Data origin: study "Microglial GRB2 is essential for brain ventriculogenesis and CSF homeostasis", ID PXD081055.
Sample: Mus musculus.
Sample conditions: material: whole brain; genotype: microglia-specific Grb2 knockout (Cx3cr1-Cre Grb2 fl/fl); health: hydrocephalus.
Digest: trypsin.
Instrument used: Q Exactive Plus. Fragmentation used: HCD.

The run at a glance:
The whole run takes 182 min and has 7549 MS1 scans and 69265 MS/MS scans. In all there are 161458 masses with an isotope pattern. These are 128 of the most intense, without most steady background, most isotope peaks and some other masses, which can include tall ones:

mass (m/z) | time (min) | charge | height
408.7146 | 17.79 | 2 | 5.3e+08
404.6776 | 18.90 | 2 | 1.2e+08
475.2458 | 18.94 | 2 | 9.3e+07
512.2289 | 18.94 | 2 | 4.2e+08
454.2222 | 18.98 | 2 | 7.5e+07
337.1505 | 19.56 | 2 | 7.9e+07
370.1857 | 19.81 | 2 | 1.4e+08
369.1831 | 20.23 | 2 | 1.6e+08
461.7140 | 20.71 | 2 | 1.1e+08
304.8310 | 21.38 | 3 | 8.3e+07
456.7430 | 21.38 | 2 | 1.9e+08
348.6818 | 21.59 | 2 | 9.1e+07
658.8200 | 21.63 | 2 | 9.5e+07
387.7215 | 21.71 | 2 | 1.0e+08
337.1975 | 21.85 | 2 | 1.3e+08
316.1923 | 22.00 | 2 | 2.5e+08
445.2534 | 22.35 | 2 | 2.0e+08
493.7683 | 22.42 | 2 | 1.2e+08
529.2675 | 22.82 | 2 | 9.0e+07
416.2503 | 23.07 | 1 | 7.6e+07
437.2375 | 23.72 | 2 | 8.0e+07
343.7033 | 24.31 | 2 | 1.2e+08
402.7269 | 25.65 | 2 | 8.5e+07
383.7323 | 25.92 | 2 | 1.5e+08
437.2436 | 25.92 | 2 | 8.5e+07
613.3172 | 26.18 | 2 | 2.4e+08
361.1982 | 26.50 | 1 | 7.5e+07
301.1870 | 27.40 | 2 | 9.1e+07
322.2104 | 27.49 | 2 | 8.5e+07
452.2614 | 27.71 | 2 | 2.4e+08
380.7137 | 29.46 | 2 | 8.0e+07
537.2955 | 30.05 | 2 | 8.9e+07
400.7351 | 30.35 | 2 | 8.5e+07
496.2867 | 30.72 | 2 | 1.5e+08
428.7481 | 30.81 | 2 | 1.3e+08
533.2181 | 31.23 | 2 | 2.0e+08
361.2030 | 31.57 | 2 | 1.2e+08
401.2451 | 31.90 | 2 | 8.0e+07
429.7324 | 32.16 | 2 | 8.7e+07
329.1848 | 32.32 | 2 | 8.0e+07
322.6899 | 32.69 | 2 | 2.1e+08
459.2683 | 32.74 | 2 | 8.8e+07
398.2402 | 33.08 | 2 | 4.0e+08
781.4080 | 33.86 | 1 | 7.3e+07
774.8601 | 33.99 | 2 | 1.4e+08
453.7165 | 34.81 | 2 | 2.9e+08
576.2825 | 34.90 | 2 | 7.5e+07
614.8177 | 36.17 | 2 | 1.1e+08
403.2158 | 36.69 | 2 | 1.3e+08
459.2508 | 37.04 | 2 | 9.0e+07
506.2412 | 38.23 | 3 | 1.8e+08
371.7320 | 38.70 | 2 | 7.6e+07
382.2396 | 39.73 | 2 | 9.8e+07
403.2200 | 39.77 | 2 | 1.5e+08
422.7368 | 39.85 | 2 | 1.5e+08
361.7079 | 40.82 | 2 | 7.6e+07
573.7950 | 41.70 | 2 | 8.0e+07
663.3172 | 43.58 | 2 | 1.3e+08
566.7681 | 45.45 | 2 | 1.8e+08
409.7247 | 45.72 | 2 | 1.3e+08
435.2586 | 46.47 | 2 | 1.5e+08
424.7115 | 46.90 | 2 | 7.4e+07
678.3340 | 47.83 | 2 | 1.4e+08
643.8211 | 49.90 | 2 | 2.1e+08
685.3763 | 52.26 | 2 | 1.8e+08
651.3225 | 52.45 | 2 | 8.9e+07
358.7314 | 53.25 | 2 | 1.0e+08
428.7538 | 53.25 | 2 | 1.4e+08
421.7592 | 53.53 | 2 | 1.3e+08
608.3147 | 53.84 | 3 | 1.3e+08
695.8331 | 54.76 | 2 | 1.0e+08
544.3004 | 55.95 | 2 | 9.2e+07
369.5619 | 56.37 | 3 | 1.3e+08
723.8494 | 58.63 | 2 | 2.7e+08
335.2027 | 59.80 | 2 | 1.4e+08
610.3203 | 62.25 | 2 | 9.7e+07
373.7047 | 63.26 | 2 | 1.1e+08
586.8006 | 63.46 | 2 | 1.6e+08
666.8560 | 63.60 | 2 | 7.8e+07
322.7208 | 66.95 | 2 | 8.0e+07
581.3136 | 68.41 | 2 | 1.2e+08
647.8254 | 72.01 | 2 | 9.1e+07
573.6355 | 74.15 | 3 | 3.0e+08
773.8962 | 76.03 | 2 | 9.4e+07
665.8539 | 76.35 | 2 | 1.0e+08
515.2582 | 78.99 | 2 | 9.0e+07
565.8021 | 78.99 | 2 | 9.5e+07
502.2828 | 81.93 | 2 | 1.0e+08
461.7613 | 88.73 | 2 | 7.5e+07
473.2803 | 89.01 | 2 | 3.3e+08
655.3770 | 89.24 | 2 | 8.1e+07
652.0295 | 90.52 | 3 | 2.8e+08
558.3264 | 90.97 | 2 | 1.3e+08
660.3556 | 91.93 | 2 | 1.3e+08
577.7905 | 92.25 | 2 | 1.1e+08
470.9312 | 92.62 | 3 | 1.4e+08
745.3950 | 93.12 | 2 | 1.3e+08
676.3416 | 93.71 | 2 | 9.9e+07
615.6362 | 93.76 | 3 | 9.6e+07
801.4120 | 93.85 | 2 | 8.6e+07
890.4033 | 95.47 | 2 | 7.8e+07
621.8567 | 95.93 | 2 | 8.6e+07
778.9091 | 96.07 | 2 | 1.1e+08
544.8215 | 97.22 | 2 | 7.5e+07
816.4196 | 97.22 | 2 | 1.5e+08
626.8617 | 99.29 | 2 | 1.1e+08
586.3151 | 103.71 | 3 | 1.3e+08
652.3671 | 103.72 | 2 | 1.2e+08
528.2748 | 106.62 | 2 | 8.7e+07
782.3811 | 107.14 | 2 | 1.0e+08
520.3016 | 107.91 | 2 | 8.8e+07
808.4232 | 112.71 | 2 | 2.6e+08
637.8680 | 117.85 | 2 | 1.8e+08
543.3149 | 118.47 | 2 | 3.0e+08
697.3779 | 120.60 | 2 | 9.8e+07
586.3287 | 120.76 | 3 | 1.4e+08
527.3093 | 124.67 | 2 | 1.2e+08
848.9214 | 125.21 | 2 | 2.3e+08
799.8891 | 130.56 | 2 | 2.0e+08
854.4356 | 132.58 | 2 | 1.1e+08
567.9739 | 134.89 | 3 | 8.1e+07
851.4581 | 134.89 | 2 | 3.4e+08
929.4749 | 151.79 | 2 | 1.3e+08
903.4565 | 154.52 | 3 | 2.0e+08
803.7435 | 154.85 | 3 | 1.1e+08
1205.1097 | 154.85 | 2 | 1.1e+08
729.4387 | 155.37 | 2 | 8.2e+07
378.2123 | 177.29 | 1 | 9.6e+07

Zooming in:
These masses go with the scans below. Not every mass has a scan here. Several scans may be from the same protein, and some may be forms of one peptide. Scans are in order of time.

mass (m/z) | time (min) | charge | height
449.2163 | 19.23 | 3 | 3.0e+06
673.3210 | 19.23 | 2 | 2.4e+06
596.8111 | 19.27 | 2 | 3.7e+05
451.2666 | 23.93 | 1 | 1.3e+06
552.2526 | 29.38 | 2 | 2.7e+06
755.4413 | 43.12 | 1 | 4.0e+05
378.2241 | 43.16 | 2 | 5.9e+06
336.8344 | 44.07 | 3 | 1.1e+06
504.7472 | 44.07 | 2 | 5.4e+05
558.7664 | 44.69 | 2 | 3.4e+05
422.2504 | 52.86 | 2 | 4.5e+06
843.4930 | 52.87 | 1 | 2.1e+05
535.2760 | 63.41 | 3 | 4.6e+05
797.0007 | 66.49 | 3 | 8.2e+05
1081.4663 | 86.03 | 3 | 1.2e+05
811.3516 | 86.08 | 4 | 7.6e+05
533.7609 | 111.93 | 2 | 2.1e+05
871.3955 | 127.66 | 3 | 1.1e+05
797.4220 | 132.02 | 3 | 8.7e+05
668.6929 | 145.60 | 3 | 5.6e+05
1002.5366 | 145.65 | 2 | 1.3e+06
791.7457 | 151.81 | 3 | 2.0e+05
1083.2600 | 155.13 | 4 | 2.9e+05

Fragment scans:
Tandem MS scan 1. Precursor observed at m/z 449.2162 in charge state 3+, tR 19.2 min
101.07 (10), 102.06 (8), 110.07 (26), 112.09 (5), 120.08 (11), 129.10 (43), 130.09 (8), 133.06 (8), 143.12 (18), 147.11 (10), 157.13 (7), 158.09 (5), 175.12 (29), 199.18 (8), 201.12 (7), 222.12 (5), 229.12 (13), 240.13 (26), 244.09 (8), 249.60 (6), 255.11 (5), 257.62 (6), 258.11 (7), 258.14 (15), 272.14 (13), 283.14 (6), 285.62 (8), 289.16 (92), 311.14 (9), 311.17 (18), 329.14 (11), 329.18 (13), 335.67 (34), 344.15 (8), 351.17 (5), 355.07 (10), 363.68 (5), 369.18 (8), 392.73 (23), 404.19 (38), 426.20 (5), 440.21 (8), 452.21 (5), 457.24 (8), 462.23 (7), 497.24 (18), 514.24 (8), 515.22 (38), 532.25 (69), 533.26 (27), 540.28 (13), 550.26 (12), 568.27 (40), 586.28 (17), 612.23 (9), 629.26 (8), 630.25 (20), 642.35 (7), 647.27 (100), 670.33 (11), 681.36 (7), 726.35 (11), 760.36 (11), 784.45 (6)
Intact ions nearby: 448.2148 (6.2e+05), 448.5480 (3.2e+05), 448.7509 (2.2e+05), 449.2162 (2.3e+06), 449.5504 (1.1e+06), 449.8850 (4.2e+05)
Ions assigned:
| m/z | ion |
|---|---|
| 175.12 | y1 |
| 289.16 | y2 |
| 404.19 | y3 |
| 532.25 | y4 |
| 647.27 | y5 |
| 760.36 | y6 |
| 258.14 | b2 |
| 586.28 | b6 |
| 158.09 | y1-NH3 |
| 272.14 | y2-NH3 |
| 514.24 | y4-H2O |
| 515.22 | y4-NH3 |
| 257.62 | y4-H2O++ |
| 629.26 | y5-H2O |
| 630.25 | y5-NH3 |
| 240.13 | b2-H2O |
| 369.18 | b3-H2O |
| 426.20 | b4-H2O |
| 497.24 | b5-H2O |
| 568.27 | b6-H2O |
| 681.36 | b7-H2O |
| 102.06 | a1 |
| 201.12 | LD-CO internal |
| 229.12 | LD internal |
| 244.09 | DQ internal |
| 258.11 | EGA internal |
| 329.14 | EGAA internal |
| 101.07 | imm. Q |
| 112.09 | imm. R-NH3 |
Rank 1: EKEGAALDQDNR (confident, 99%)
Protein: Microtubule-associated protein 1A (Map1a, Q9QYR6)

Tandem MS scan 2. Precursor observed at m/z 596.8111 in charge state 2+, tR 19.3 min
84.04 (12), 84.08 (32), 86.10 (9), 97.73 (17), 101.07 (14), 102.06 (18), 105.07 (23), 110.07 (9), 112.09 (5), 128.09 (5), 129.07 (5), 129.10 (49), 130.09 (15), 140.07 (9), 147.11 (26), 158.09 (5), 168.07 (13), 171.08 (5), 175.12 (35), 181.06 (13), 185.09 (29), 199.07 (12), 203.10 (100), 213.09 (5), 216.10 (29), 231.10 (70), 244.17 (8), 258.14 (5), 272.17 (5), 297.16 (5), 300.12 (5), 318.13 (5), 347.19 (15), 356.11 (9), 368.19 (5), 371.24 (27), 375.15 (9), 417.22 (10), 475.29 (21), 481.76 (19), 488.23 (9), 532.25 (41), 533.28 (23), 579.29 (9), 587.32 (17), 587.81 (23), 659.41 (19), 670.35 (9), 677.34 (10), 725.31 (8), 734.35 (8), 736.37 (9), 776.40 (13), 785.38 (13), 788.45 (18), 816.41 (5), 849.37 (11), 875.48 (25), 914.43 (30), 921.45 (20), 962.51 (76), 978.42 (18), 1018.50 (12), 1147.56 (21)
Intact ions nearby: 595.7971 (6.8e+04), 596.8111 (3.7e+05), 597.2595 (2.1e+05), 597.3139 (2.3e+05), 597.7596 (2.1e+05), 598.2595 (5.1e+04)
Ions assigned:
| m/z | ion |
|---|---|
| 147.11 | y1 |
| 347.19 | y3 |
| 475.29 | y4 |
| 659.41 | y6 |
| 788.45 | y7 |
| 875.48 | y8 |
| 962.51 | y9 |
| 481.76 | y9++ |
| 231.10 | b2 |
| 318.13 | b3 |
| 129.10 | y1-H2O |
| 130.09 | y1-NH3 |
| 258.14 | y2-H2O |
| 213.09 | b2-H2O |
| 300.12 | b3-H2O |
| 203.10 | a2 |
| 375.15 | SSEA internal |
| 84.04 | imm. E-H2O |
| 84.08 | imm. K-NH3 |
| 86.10 | imm. L/I |
| 102.06 | imm. E |
Rank 1: TESSEALKAEK (probable, 90%)
Protein: Microtubule-associated protein 1A (Map1a, Q9QYR6)

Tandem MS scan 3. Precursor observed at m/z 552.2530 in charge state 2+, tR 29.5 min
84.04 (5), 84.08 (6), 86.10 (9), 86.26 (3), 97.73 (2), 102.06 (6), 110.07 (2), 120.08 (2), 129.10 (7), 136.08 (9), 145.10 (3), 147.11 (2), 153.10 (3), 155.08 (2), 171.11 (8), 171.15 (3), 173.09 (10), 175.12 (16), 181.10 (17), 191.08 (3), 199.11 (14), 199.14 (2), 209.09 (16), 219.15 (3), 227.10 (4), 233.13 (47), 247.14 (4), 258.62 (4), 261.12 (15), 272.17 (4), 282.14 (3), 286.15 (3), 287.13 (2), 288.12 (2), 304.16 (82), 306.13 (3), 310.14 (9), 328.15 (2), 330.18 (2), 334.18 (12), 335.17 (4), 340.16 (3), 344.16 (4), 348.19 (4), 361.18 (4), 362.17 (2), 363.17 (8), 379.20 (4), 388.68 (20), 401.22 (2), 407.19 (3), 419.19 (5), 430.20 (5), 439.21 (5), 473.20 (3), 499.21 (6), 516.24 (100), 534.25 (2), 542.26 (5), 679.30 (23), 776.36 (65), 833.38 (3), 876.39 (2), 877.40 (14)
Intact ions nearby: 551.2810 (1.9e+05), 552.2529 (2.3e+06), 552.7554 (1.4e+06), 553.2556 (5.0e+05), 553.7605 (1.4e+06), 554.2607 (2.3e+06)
Ions assigned:
| m/z | ion |
|---|---|
| 175.12 | y1 |
| 304.16 | y2 |
| 419.19 | y3 |
| 516.24 | y4 |
| 258.62 | y4++ |
| 679.30 | y5 |
| 340.16 | y5++ |
| 776.36 | y6 |
| 388.68 | y6++ |
| 877.40 | y7 |
| 439.21 | y7++ |
| 227.10 | b2 |
| 328.15 | b3 |
| 286.15 | y2-H2O |
| 287.13 | y2-NH3 |
| 499.21 | y4-NH3 |
| 430.20 | y7-H2O++ |
| 209.09 | b2-H2O |
| 310.14 | b3-H2O |
| 407.19 | b4-H2O |
| 102.06 | a1 |
| 199.11 | a2 |
| 233.13 | PY-CO internal |
| 261.12 | PY internal |
| 344.16 | TPY-H2O internal |
| 362.17 | TPY internal |
| 473.20 | PYPD internal |
| 84.04 | imm. E-H2O |
| 136.08 | imm. Y |
Rank 1: EPTPYPDER (confident, 99%)
Protein: Microtubule-associated protein 1A (Map1a, Q9QYR6)

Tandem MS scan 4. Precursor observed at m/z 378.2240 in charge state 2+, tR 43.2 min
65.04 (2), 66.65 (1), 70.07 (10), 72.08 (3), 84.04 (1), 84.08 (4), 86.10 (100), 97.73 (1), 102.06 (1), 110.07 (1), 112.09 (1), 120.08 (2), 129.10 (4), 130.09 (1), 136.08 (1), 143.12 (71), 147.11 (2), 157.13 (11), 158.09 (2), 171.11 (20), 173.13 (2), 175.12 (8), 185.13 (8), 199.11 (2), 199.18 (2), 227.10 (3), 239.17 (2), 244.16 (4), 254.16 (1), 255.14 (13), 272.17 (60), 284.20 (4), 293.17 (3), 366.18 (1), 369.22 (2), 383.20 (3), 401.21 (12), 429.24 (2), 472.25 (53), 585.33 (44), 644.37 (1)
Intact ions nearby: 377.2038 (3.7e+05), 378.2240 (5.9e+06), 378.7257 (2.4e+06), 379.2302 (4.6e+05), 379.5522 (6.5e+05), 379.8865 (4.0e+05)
Ions assigned:
| m/z | ion |
|---|---|
| 175.12 | y1 |
| 272.17 | y2 |
| 401.21 | y3 |
| 472.25 | y4 |
| 585.33 | y5 |
| 293.17 | y5++ |
| 171.11 | b2 |
| 284.20 | b3 |
| 158.09 | y1-NH3 |
| 254.16 | y2-H2O |
| 255.14 | y2-NH3 |
| 383.20 | y3-H2O |
| 143.12 | a2 |
| 369.22 | precursor-H2O++ |
| 157.13 | LA-CO internal |
| 185.13 | LA internal |
| 199.11 | EP-CO internal |
| 227.10 | EP internal |
| 70.07 | imm. P |
| 84.04 | imm. E-H2O |
| 86.10 | imm. L/I |
| 102.06 | imm. E |
| 112.09 | imm. R-NH3 |
Rank 1: GLLAEPR (confident, 99%)
Protein: Microtubule-associated protein 1A (Map1a, Q9QYR6)

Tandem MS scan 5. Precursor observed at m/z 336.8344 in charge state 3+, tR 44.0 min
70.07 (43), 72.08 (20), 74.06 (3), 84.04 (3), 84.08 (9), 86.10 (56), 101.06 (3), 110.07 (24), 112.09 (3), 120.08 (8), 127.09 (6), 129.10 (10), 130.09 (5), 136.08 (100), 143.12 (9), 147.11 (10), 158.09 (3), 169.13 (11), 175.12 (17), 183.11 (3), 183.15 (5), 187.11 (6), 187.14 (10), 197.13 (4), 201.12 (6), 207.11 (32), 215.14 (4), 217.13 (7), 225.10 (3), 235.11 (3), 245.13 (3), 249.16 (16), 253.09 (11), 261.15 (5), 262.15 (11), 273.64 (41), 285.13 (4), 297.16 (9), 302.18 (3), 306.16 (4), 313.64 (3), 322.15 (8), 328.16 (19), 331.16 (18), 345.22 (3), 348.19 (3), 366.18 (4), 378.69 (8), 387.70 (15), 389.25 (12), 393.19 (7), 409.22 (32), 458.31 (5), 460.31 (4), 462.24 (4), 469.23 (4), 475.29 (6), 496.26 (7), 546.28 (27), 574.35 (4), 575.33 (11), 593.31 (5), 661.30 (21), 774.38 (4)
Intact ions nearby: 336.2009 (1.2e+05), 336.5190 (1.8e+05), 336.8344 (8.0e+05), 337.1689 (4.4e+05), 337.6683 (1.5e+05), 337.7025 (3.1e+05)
Ions assigned:
| m/z | ion |
|---|---|
| 175.12 | y1 |
| 262.15 | y2 |
| 409.22 | y3 |
| 546.28 | y4 |
| 273.64 | y4++ |
| 661.30 | y5 |
| 331.16 | y5++ |
| 774.38 | y6 |
| 387.70 | y6++ |
| 469.23 | y7++ |
| 235.11 | b2 |
| 348.19 | b3 |
| 158.09 | y1-NH3 |
| 245.13 | y2-NH3 |
| 322.15 | y5-H2O++ |
| 378.69 | y6-H2O++ |
| 207.11 | a2 |
| 225.10 | DH-CO internal |
| 253.09 | DH internal |
| 285.13 | HF internal |
| 366.18 | LDH internal |
| 86.10 | imm. L/I |
| 110.07 | imm. H |
| 112.09 | imm. R-NH3 |
| 120.08 | imm. F |
| 136.08 | imm. Y |
Rank 1: AYLDHFSR (confident, 99%)
Protein: Inactive hydroxysteroid dehydrogenase-like protein 1 (Hsdl1, Q8BTX9)

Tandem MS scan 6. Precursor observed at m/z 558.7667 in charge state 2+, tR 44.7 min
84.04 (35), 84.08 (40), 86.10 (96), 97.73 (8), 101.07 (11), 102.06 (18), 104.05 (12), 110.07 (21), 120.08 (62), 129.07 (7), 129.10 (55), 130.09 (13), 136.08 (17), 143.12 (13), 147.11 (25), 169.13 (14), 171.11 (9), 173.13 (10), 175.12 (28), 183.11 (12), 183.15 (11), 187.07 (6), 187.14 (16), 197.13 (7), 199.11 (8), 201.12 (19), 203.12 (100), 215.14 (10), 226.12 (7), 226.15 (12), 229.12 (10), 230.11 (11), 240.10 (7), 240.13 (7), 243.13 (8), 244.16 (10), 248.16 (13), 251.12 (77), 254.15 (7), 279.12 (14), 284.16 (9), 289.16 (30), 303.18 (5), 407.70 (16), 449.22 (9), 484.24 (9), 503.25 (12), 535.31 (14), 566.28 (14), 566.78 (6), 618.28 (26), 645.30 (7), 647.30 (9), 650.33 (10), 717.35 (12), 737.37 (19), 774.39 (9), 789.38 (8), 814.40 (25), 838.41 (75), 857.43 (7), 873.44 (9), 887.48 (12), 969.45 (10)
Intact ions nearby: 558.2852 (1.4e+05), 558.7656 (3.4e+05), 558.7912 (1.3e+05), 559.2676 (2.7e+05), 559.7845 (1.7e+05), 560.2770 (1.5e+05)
Ions assigned:
| m/z | ion |
|---|---|
| 147.11 | y1 |
| 248.16 | y2 |
| 535.31 | y5 |
| 650.33 | y6 |
| 737.37 | y7 |
| 838.41 | y8 |
| 969.45 | y9 |
| 279.12 | b2 |
| 129.10 | y1-H2O |
| 130.09 | y1-NH3 |
| 251.12 | a2 |
| 84.08 | imm. K-NH3 |
| 86.10 | imm. L/I |
| 104.05 | imm. M |
| 120.08 | imm. F |
Rank 1: FMTSDSSLTK (confident, 99%)
Protein: Microtubule-associated protein 1A (Map1a, Q9QYR6)

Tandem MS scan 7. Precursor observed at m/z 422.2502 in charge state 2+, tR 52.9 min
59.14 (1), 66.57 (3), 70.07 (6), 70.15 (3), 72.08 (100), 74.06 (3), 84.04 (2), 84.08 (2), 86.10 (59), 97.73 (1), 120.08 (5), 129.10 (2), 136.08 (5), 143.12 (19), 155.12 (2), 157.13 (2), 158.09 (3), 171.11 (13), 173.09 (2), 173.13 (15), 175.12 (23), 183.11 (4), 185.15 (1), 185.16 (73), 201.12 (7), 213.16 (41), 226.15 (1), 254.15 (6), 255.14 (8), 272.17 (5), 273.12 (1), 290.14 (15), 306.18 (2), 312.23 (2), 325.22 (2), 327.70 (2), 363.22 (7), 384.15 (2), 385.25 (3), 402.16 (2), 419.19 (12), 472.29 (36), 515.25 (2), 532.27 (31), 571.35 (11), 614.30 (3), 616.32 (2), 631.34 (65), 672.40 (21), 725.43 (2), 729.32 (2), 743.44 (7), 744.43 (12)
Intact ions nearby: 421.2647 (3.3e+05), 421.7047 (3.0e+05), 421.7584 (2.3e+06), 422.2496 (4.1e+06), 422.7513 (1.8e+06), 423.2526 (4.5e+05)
Ions assigned:
| m/z | ion |
|---|---|
| 175.12 | y1 |
| 290.14 | y2 |
| 419.19 | y3 |
| 532.27 | y4 |
| 631.34 | y5 |
| 744.43 | y6 |
| 213.16 | b2 |
| 312.23 | b3 |
| 158.09 | y1-NH3 |
| 273.12 | y2-NH3 |
| 402.16 | y3-NH3 |
| 515.25 | y4-NH3 |
| 185.16 | a2 |
| 72.08 | imm. V |
| 84.04 | imm. E-H2O |
| 86.10 | imm. L/I |
Rank 1: VLVLEDR (confident, 99%)
Protein: Microtubule-associated protein 1A (Map1a, Q9QYR6)

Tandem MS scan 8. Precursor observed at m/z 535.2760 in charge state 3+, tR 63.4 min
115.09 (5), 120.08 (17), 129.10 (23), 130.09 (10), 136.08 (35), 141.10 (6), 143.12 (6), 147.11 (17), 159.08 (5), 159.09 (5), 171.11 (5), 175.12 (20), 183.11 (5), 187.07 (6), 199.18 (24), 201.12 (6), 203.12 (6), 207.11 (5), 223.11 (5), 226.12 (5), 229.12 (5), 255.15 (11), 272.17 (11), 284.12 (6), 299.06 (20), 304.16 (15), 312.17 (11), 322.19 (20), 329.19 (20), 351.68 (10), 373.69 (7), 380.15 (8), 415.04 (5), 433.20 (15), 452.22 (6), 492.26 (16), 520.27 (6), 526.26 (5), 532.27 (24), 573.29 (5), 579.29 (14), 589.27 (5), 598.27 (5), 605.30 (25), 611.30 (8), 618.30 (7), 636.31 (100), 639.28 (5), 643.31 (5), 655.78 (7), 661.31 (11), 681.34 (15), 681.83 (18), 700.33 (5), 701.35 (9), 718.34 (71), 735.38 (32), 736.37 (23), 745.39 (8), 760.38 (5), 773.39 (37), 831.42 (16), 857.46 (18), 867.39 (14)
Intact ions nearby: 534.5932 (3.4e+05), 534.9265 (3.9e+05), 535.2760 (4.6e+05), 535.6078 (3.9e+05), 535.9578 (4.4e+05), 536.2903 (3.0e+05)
Ions assigned:
| m/z | ion |
|---|---|
| 175.12 | y1 |
| 304.16 | y2 |
| 433.20 | y3 |
| 532.27 | y4 |
| 661.31 | y5 |
| 718.34 | y6 |
| 831.42 | y7 |
| 322.19 | b3 |
| 605.30 | b6 |
| 351.68 | b7++ |
| 773.39 | b8 |
| 643.31 | y5-H2O |
| 700.33 | y6-H2O |
| 284.12 | PGE internal |
Rank 1: ALHPGEPALGEVEER (confident, 99%)
Protein: Microtubule-associated protein 1A (Map1a, Q9QYR6)

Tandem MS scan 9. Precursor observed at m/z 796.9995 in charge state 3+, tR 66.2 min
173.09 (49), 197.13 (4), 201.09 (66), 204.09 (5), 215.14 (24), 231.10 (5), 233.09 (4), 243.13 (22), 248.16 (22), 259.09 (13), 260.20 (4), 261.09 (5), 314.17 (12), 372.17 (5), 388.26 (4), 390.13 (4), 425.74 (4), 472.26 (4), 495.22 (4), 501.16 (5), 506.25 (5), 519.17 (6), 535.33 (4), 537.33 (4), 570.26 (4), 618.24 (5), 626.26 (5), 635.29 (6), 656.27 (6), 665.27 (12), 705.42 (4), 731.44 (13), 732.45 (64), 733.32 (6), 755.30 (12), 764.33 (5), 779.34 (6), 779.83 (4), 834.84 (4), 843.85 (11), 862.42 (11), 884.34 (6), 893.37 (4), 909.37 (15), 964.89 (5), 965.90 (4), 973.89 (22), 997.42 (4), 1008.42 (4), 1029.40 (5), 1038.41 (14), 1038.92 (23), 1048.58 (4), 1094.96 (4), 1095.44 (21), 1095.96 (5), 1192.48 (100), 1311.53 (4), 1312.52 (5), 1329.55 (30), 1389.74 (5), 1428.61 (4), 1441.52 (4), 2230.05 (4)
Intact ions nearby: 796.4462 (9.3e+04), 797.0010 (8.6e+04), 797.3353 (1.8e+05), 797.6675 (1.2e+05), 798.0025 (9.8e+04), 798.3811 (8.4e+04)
Ions assigned:
| m/z | ion |
|---|---|
| 248.16 | y2 |
| 506.25 | y4 |
| 635.29 | y5 |
| 764.33 | y6 |
| 893.37 | y7 |
| 1095.44 | y9 |
| 1192.48 | y10 |
| 1329.55 | y11 |
| 665.27 | y11++ |
| 1428.61 | y12 |
| 779.34 | y13++ |
| 843.85 | y14++ |
| 909.37 | y15++ |
| 973.89 | y16++ |
| 1038.41 | y17++ |
| 1094.96 | y18++ |
| 201.09 | b2 |
| 314.17 | b3 |
| 1311.53 | y11-H2O |
| 1312.52 | y11-NH3 |
| 656.27 | y11-H2O++ |
| 834.84 | y14-H2O++ |
| 964.89 | y16-H2O++ |
| 1029.40 | y17-H2O++ |
| 173.09 | a2 |
| 215.14 | EL-CO internal |
| 231.10 | ET internal |
| 233.09 | EM-CO internal |
| 243.13 | EL internal |
| 259.09 | EE internal |
| 261.09 | EM internal |
| 372.17 | ELE internal |
| 390.13 | EEM internal |
| 495.22 | EEVH internal |
| 519.17 | EEME internal |
| 1038.92 | y17++ 13C |
Rank 1: AELEEMEEVHPSDEEEEETK (confident, 99%)
Protein: Microtubule-associated protein 1A (Map1a, Q9QYR6)

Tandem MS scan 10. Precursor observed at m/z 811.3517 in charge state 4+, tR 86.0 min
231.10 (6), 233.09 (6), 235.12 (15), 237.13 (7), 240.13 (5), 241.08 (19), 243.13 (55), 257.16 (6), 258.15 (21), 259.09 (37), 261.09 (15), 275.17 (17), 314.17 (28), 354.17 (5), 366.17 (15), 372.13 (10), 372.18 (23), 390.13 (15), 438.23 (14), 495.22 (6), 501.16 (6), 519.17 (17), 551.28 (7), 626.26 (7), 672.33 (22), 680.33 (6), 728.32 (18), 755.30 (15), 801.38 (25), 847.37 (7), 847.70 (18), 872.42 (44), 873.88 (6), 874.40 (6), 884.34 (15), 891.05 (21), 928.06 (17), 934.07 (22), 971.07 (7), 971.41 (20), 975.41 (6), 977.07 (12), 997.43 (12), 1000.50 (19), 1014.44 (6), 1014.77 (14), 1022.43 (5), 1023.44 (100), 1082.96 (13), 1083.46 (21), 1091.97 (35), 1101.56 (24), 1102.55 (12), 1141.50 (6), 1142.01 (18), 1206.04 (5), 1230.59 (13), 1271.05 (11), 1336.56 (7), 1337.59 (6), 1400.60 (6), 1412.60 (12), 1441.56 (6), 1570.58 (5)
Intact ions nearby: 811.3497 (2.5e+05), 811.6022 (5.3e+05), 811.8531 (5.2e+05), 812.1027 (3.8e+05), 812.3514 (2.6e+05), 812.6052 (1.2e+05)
Against scan 9, this peptide measures about 853.40 Da heavier. Recurring here: that scan's b3. Moved by the same mass, divided by the ion's charge: that scan's y2 to 1101.56 (y9 here), y11++ to 1091.97 (y18++ here), y13++ to 1206.04 (y20++ here), y16++ to 1400.60 (y23++ here).
Ions assigned:
| m/z | ion |
|---|---|
| 275.17 | y2 |
| 438.23 | y3 |
| 672.33 | y5 |
| 801.38 | y6 |
| 872.42 | y7 |
| 1000.50 | y8 |
| 1101.56 | y9 |
| 551.28 | y9++ |
| 1230.59 | y10 |
| 680.33 | y11++ |
| 873.88 | y14++ |
| 1023.44 | y17++ |
| 1091.97 | y18++ |
| 728.32 | y18+++ |
| 1141.50 | y19++ |
| 1206.04 | y20++ |
| 847.37 | y21+++ |
| 891.05 | y22+++ |
| 1400.60 | y23++ |
| 934.07 | y23+++ |
| 977.07 | y24+++ |
| 1014.77 | y25+++ |
| 314.17 | b3 |
| 257.16 | y2-H2O |
| 258.15 | y2-NH3 |
| 1014.44 | y17-H2O++ |
| 1082.96 | y18-H2O++ |
| 1083.46 | y18-NH3++ |
| 231.10 | ET internal |
| 233.09 | EM-CO internal |
| 235.12 | HP internal |
| 237.13 | VH internal |
| 241.08 | EE-H2O internal |
| 243.13 | EL internal |
| 259.09 | EE internal |
| 261.09 | EM internal |
| 354.17 | ELE-H2O internal |
| 366.17 | EVH internal |
| 372.18 | ELE internal |
| 390.13 | EEM internal |
| 495.22 | EEVH internal |
| 519.17 | EEME internal |
| 847.70 | y21+++ 13C |
Rank 1: AELEEMEEVHPSDEEEEETKAESFYQK (confident, 99%)
Protein: Microtubule-associated protein 1A (Map1a, Q9QYR6)

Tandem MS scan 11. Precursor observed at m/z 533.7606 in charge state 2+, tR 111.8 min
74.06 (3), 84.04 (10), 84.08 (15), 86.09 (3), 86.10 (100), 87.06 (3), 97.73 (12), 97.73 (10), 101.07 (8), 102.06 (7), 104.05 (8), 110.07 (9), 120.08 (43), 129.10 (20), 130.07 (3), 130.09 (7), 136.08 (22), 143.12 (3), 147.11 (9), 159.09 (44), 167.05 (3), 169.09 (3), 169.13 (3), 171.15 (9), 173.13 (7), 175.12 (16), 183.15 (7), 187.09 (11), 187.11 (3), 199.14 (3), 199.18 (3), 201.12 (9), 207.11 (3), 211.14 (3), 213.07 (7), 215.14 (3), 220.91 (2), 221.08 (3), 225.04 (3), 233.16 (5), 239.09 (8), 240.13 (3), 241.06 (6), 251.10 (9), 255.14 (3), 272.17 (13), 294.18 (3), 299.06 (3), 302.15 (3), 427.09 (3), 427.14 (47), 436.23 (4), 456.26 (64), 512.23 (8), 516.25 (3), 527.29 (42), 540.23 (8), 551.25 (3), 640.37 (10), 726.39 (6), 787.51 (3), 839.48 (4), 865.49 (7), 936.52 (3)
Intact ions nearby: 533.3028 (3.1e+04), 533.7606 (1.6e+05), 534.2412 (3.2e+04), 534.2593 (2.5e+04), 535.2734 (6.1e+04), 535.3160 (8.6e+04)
Ions assigned:
| m/z | ion |
|---|---|
| 175.12 | y1 |
| 272.17 | y2 |
| 456.26 | y4 |
| 527.29 | y5 |
| 640.37 | y6 |
| 241.06 | b2 |
| 427.14 | b3 |
| 540.23 | b4 |
| 255.14 | y2-NH3 |
| 213.07 | a2 |
| 512.23 | a4 |
| 86.10 | imm. L/I |
| 159.09 | imm. W |
Rank 1: C(pyrocam)PWLAPSPR (likely, 75%); else something else (unlikely, 25%)
Protein: Inactive hydroxysteroid dehydrogenase-like protein 1 (Hsdl1, Q8BTX9), if the peptide is right

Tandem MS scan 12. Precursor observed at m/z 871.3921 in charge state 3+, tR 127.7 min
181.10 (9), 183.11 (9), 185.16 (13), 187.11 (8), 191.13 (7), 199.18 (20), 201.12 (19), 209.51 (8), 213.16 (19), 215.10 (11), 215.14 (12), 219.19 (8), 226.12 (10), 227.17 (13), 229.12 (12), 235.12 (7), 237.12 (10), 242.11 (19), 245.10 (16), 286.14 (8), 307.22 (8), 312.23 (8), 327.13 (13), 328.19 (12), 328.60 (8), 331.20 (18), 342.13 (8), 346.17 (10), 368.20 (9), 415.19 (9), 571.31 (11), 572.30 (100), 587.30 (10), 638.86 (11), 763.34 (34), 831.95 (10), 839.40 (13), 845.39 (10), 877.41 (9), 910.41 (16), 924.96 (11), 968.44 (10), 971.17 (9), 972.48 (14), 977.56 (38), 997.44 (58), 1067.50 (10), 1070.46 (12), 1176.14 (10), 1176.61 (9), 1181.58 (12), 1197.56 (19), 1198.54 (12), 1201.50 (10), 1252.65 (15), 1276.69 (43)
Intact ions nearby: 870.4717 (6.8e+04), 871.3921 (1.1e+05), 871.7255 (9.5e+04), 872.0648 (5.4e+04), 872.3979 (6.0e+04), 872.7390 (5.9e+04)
Ions assigned:
| m/z | ion |
|---|---|
| 331.20 | y3 |
| 763.34 | y7 |
| 910.41 | y8 |
| 997.44 | y9 |
| 1197.56 | y11 |
| 229.12 | b2 |
| 415.19 | b3 |
| 845.39 | b7 |
| 968.44 | y18-H2O++ |
| 201.12 | a2 |
Rank 1: DLWPM(ox)VSPEDTQSLSFSEESPSK (probable, 90%)
Protein: Microtubule-associated protein 1A (Map1a, Q9QYR6)

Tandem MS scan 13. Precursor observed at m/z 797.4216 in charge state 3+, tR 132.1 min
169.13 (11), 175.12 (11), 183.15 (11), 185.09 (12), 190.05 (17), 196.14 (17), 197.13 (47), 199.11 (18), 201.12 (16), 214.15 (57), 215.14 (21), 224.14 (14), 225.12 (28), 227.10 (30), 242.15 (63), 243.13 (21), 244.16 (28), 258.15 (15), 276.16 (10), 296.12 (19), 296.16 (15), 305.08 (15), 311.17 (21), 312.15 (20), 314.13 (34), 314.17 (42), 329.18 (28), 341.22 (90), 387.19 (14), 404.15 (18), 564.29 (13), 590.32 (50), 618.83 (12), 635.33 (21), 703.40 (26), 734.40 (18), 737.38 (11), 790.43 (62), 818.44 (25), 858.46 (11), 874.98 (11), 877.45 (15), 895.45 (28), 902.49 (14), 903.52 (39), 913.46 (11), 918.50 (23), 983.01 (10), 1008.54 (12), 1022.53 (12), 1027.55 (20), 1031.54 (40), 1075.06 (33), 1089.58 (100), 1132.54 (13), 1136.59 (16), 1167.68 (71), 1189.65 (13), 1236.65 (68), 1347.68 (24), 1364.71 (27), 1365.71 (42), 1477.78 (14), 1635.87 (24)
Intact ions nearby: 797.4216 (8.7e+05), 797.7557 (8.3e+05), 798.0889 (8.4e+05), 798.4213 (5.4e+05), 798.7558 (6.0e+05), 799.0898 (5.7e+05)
Ions assigned:
| m/z | ion |
|---|---|
| 276.16 | y2 |
| 590.32 | y5 |
| 703.40 | y6 |
| 790.43 | y7 |
| 903.52 | y8 |
| 1089.58 | y10 |
| 1236.65 | y11 |
| 618.83 | y11++ |
| 1364.71 | y12 |
| 1477.78 | y13 |
| 1635.87 | y15 |
| 818.44 | y15++ |
| 874.98 | y16++ |
| 918.50 | y17++ |
| 983.01 | y18++ |
| 1031.54 | y19++ |
| 1075.06 | y20++ |
| 242.15 | b2 |
| 329.18 | b3 |
| 913.46 | b9 |
| 258.15 | y2-H2O |
| 387.19 | y3-H2O |
| 1347.68 | y12-NH3 |
| 1022.53 | y19-H2O++ |
| 224.14 | b2-H2O |
| 225.12 | b2-NH3 |
| 311.17 | b3-H2O |
| 312.15 | b3-NH3 |
| 737.38 | b7-H2O |
| 895.45 | b9-H2O |
| 1008.54 | b10-H2O |
| 1136.59 | b11-H2O |
| 214.15 | a2 |
| 185.09 | SP internal |
| 197.13 | TL-H2O internal |
| 199.11 | PE-CO internal |
| 201.12 | LS internal |
| 215.14 | TL internal |
| 227.10 | PE internal |
| 243.13 | EL internal |
| 296.12 | SPE-H2O internal |
| 314.13 | SPE internal |
| 1365.71 | y12 13C |
Rank 1: QLSPESLGTLQFGELSLGKEEK (confident, 99%)
Protein: Microtubule-associated protein 1A (Map1a, Q9QYR6)

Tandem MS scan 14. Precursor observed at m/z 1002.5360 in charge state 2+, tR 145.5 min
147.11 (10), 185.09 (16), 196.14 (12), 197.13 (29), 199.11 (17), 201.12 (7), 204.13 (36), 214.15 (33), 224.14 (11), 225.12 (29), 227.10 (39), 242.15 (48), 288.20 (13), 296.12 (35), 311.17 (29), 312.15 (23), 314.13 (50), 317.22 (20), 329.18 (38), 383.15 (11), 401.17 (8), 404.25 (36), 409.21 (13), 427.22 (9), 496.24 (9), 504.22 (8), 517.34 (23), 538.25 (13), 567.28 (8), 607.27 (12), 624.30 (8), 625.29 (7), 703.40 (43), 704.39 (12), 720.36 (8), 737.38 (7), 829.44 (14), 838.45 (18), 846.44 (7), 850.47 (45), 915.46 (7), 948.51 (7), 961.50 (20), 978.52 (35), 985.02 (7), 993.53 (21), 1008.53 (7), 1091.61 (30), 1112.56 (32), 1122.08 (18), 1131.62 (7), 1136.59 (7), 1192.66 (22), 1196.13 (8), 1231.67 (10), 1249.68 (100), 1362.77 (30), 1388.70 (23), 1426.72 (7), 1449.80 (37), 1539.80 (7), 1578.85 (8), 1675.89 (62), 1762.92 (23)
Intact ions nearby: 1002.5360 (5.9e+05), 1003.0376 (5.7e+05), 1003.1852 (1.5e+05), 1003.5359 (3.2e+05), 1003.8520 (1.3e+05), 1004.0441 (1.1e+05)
Relative to scan 13, the neutral mass is about 386.19 Da lighter. Recurring here: scan 13's b2 and b3. Shifted by that mass: scan 13's y5 to 204.13 (y2 here), y6 to 317.22 (y3 here), y7 to 404.25 (y4 here), y8 to 517.34 (y5 here), y10 to 703.40 (y7 here).
Ions assigned:
| m/z | ion |
|---|---|
| 147.11 | y1 |
| 204.13 | y2 |
| 317.22 | y3 |
| 404.25 | y4 |
| 517.34 | y5 |
| 703.40 | y7 |
| 850.47 | y8 |
| 978.52 | y9 |
| 1091.61 | y10 |
| 1192.66 | y11 |
| 1249.68 | y12 |
| 1362.77 | y13 |
| 1449.80 | y14 |
| 1578.85 | y15 |
| 1675.89 | y16 |
| 838.45 | y16++ |
| 1762.92 | y17 |
| 242.15 | b2 |
| 329.18 | b3 |
| 961.50 | y9-NH3 |
| 1231.67 | y12-H2O |
| 829.44 | y16-H2O++ |
| 224.14 | b2-H2O |
| 225.12 | b2-NH3 |
| 311.17 | b3-H2O |
| 312.15 | b3-NH3 |
| 409.21 | b4-NH3 |
| 538.25 | b5-NH3 |
| 624.30 | b6-H2O |
| 625.29 | b6-NH3 |
| 737.38 | b7-H2O |
| 1008.53 | b10-H2O |
| 1136.59 | b11-H2O |
| 214.15 | a2 |
| 993.53 | precursor-H2O++ |
| 185.09 | SP internal |
| 199.11 | PE-CO internal |
| 201.12 | LS internal |
| 227.10 | PE internal |
| 296.12 | SPE-H2O internal |
| 314.13 | SPE internal |
| 401.17 | SPES internal |
| 427.22 | LSPE internal |
Rank 1: QLSPESLGTLQFGELSLGK (confident, 99%)
Protein: Microtubule-associated protein 1A (Map1a, Q9QYR6)

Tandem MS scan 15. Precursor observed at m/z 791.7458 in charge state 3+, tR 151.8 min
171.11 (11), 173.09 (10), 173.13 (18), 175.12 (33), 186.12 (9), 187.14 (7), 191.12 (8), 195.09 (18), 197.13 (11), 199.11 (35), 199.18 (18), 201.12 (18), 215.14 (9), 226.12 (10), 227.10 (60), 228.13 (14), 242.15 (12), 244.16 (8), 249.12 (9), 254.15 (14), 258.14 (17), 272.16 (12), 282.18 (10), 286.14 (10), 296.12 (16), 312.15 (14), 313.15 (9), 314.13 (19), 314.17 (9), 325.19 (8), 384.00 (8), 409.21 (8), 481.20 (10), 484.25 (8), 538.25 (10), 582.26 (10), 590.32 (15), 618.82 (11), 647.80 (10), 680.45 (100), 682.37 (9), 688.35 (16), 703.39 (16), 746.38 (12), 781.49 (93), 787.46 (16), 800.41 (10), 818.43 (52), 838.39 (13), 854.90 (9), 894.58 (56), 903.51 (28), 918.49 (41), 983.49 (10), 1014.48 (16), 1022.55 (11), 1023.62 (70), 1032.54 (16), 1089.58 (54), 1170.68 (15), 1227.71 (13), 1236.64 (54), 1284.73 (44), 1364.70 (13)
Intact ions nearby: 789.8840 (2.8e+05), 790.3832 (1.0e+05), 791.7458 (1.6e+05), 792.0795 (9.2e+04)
Relative to scan 13, this peptide measures about 17.03 Da lighter. Recurring here: scan 13's y6, y8, y10, y11, y11++, y12, y15++ and y17++. Shifted by that mass: that scan's b3 to 312.15.
Ions assigned:
| m/z | ion |
|---|---|
| 590.32 | y5 |
| 703.39 | y6 |
| 903.51 | y8 |
| 1032.54 | y9 |
| 1089.58 | y10 |
| 1236.64 | y11 |
| 618.82 | y11++ |
| 1364.70 | y12 |
| 818.43 | y15++ |
| 918.49 | y17++ |
| 312.15 | b3 |
| 409.21 | b4 |
| 538.25 | b5 |
| 258.14 | y2-H2O |
| 1022.55 | y19-H2O++ |
| 197.13 | a2 |
| 296.12 | SPE-H2O internal |
| 314.13 | SPE internal |
Rank 1: (pyro)-QLSPESLGTLQFGELSLGKEEK (confident, 99%)
Protein: Microtubule-associated protein 1A (Map1a, Q9QYR6)

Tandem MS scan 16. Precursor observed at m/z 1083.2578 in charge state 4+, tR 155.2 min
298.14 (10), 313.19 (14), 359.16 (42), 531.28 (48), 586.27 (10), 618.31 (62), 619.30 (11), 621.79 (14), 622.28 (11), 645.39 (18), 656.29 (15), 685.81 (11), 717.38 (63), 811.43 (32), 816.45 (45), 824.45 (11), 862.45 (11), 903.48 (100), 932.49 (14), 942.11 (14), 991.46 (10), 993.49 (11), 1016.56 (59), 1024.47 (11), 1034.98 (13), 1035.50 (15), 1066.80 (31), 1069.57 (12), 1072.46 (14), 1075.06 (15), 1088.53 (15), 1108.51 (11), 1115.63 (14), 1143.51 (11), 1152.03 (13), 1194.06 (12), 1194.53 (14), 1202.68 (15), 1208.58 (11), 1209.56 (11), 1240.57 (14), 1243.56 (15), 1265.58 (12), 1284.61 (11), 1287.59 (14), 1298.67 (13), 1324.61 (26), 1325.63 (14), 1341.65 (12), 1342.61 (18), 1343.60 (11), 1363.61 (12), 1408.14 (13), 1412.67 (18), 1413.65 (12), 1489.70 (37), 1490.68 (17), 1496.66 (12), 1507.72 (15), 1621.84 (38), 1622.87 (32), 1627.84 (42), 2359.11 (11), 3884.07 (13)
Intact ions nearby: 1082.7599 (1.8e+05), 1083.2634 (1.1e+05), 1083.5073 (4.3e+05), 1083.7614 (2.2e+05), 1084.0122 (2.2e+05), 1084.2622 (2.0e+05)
Ions assigned:
| m/z | ion |
|---|---|
| 531.28 | y5 |
| 618.31 | y6 |
| 717.38 | y7 |
| 816.45 | y8 |
| 903.48 | y9 |
| 1016.56 | y10 |
| 1115.63 | y11 |
| 991.46 | y19++ |
| 1034.98 | y20++ |
| 1108.51 | y21++ |
| 1152.03 | y22++ |
| 359.16 | b3 |
| 656.29 | b6 |
| 1143.51 | y22-NH3++ |
| 298.14 | EPA internal |
Rank 1: TQEPAEPQKDELLGFTDQSFSPEDAESLSVLSVVSPDTAK and a calcium ion in place of two protons (+37.947 Da), position not fixed by the fragments (possible, 40%); else something else (possible, 60%)
Protein: Microtubule-associated protein 1A (Map1a, Q9QYR6), if the peptide is right

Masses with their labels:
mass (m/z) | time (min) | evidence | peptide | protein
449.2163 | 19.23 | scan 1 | EKEGAALDQDNR | Map1a
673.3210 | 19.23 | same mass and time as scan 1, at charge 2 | EKEGAALDQDNR | Map1a
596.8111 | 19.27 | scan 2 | TESSEALKAEK | Map1a
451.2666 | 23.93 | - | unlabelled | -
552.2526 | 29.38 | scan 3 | EPTPYPDER | Map1a
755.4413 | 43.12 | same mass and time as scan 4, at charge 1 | GLLAEPR | Map1a
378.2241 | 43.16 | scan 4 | GLLAEPR | Map1a
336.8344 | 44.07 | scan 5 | AYLDHFSR | Hsdl1
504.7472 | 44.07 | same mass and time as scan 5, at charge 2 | AYLDHFSR | Hsdl1
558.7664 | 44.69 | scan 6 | FMTSDSSLTK | Map1a
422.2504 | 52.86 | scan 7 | VLVLEDR | Map1a
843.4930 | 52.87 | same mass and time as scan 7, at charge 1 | VLVLEDR | Map1a
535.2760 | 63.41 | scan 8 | ALHPGEPALGEVEER | Map1a
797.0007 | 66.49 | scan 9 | AELEEMEEVHPSDEEEEETK | Map1a
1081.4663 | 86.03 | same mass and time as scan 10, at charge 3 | AELEEMEEVHPSDEEEEETKAESFYQK | Map1a
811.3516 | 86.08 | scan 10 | AELEEMEEVHPSDEEEEETKAESFYQK | Map1a
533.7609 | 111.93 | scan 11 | C(pyrocam)PWLAPSPR (uncertain) | Hsdl1, if the peptide is right
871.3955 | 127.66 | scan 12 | DLWPM(ox)VSPEDTQSLSFSEESPSK | Map1a
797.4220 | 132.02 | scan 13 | QLSPESLGTLQFGELSLGKEEK | Map1a
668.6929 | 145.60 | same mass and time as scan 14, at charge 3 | QLSPESLGTLQFGELSLGK | Map1a
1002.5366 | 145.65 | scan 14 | QLSPESLGTLQFGELSLGK | Map1a
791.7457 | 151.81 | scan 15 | (pyro)-QLSPESLGTLQFGELSLGKEEK | Map1a
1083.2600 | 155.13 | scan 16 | TQEPAEPQKDELLGFTDQSFSPEDAESLSVLSVVSPDTAK with a calcium ion in place of two protons (+37.947 Da) (unlocalised) (only a guess) | Map1a, if the peptide is right

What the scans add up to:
- Scans 1, 2, 3, 4, 6, 7, 8, 9, 10, 12, 13, 14 and 15: 12 peptides of Microtubule-associated protein 1A (Map1a, Q9QYR6). These scans cover residues 382-392, 544-550, 656-682, 964-978, 1171-1193, 1203-1224, 1300-1309, 1479-1485, 1531-1542 and 1926-1934 of its 2776 residues. Scan 16 may belong here too.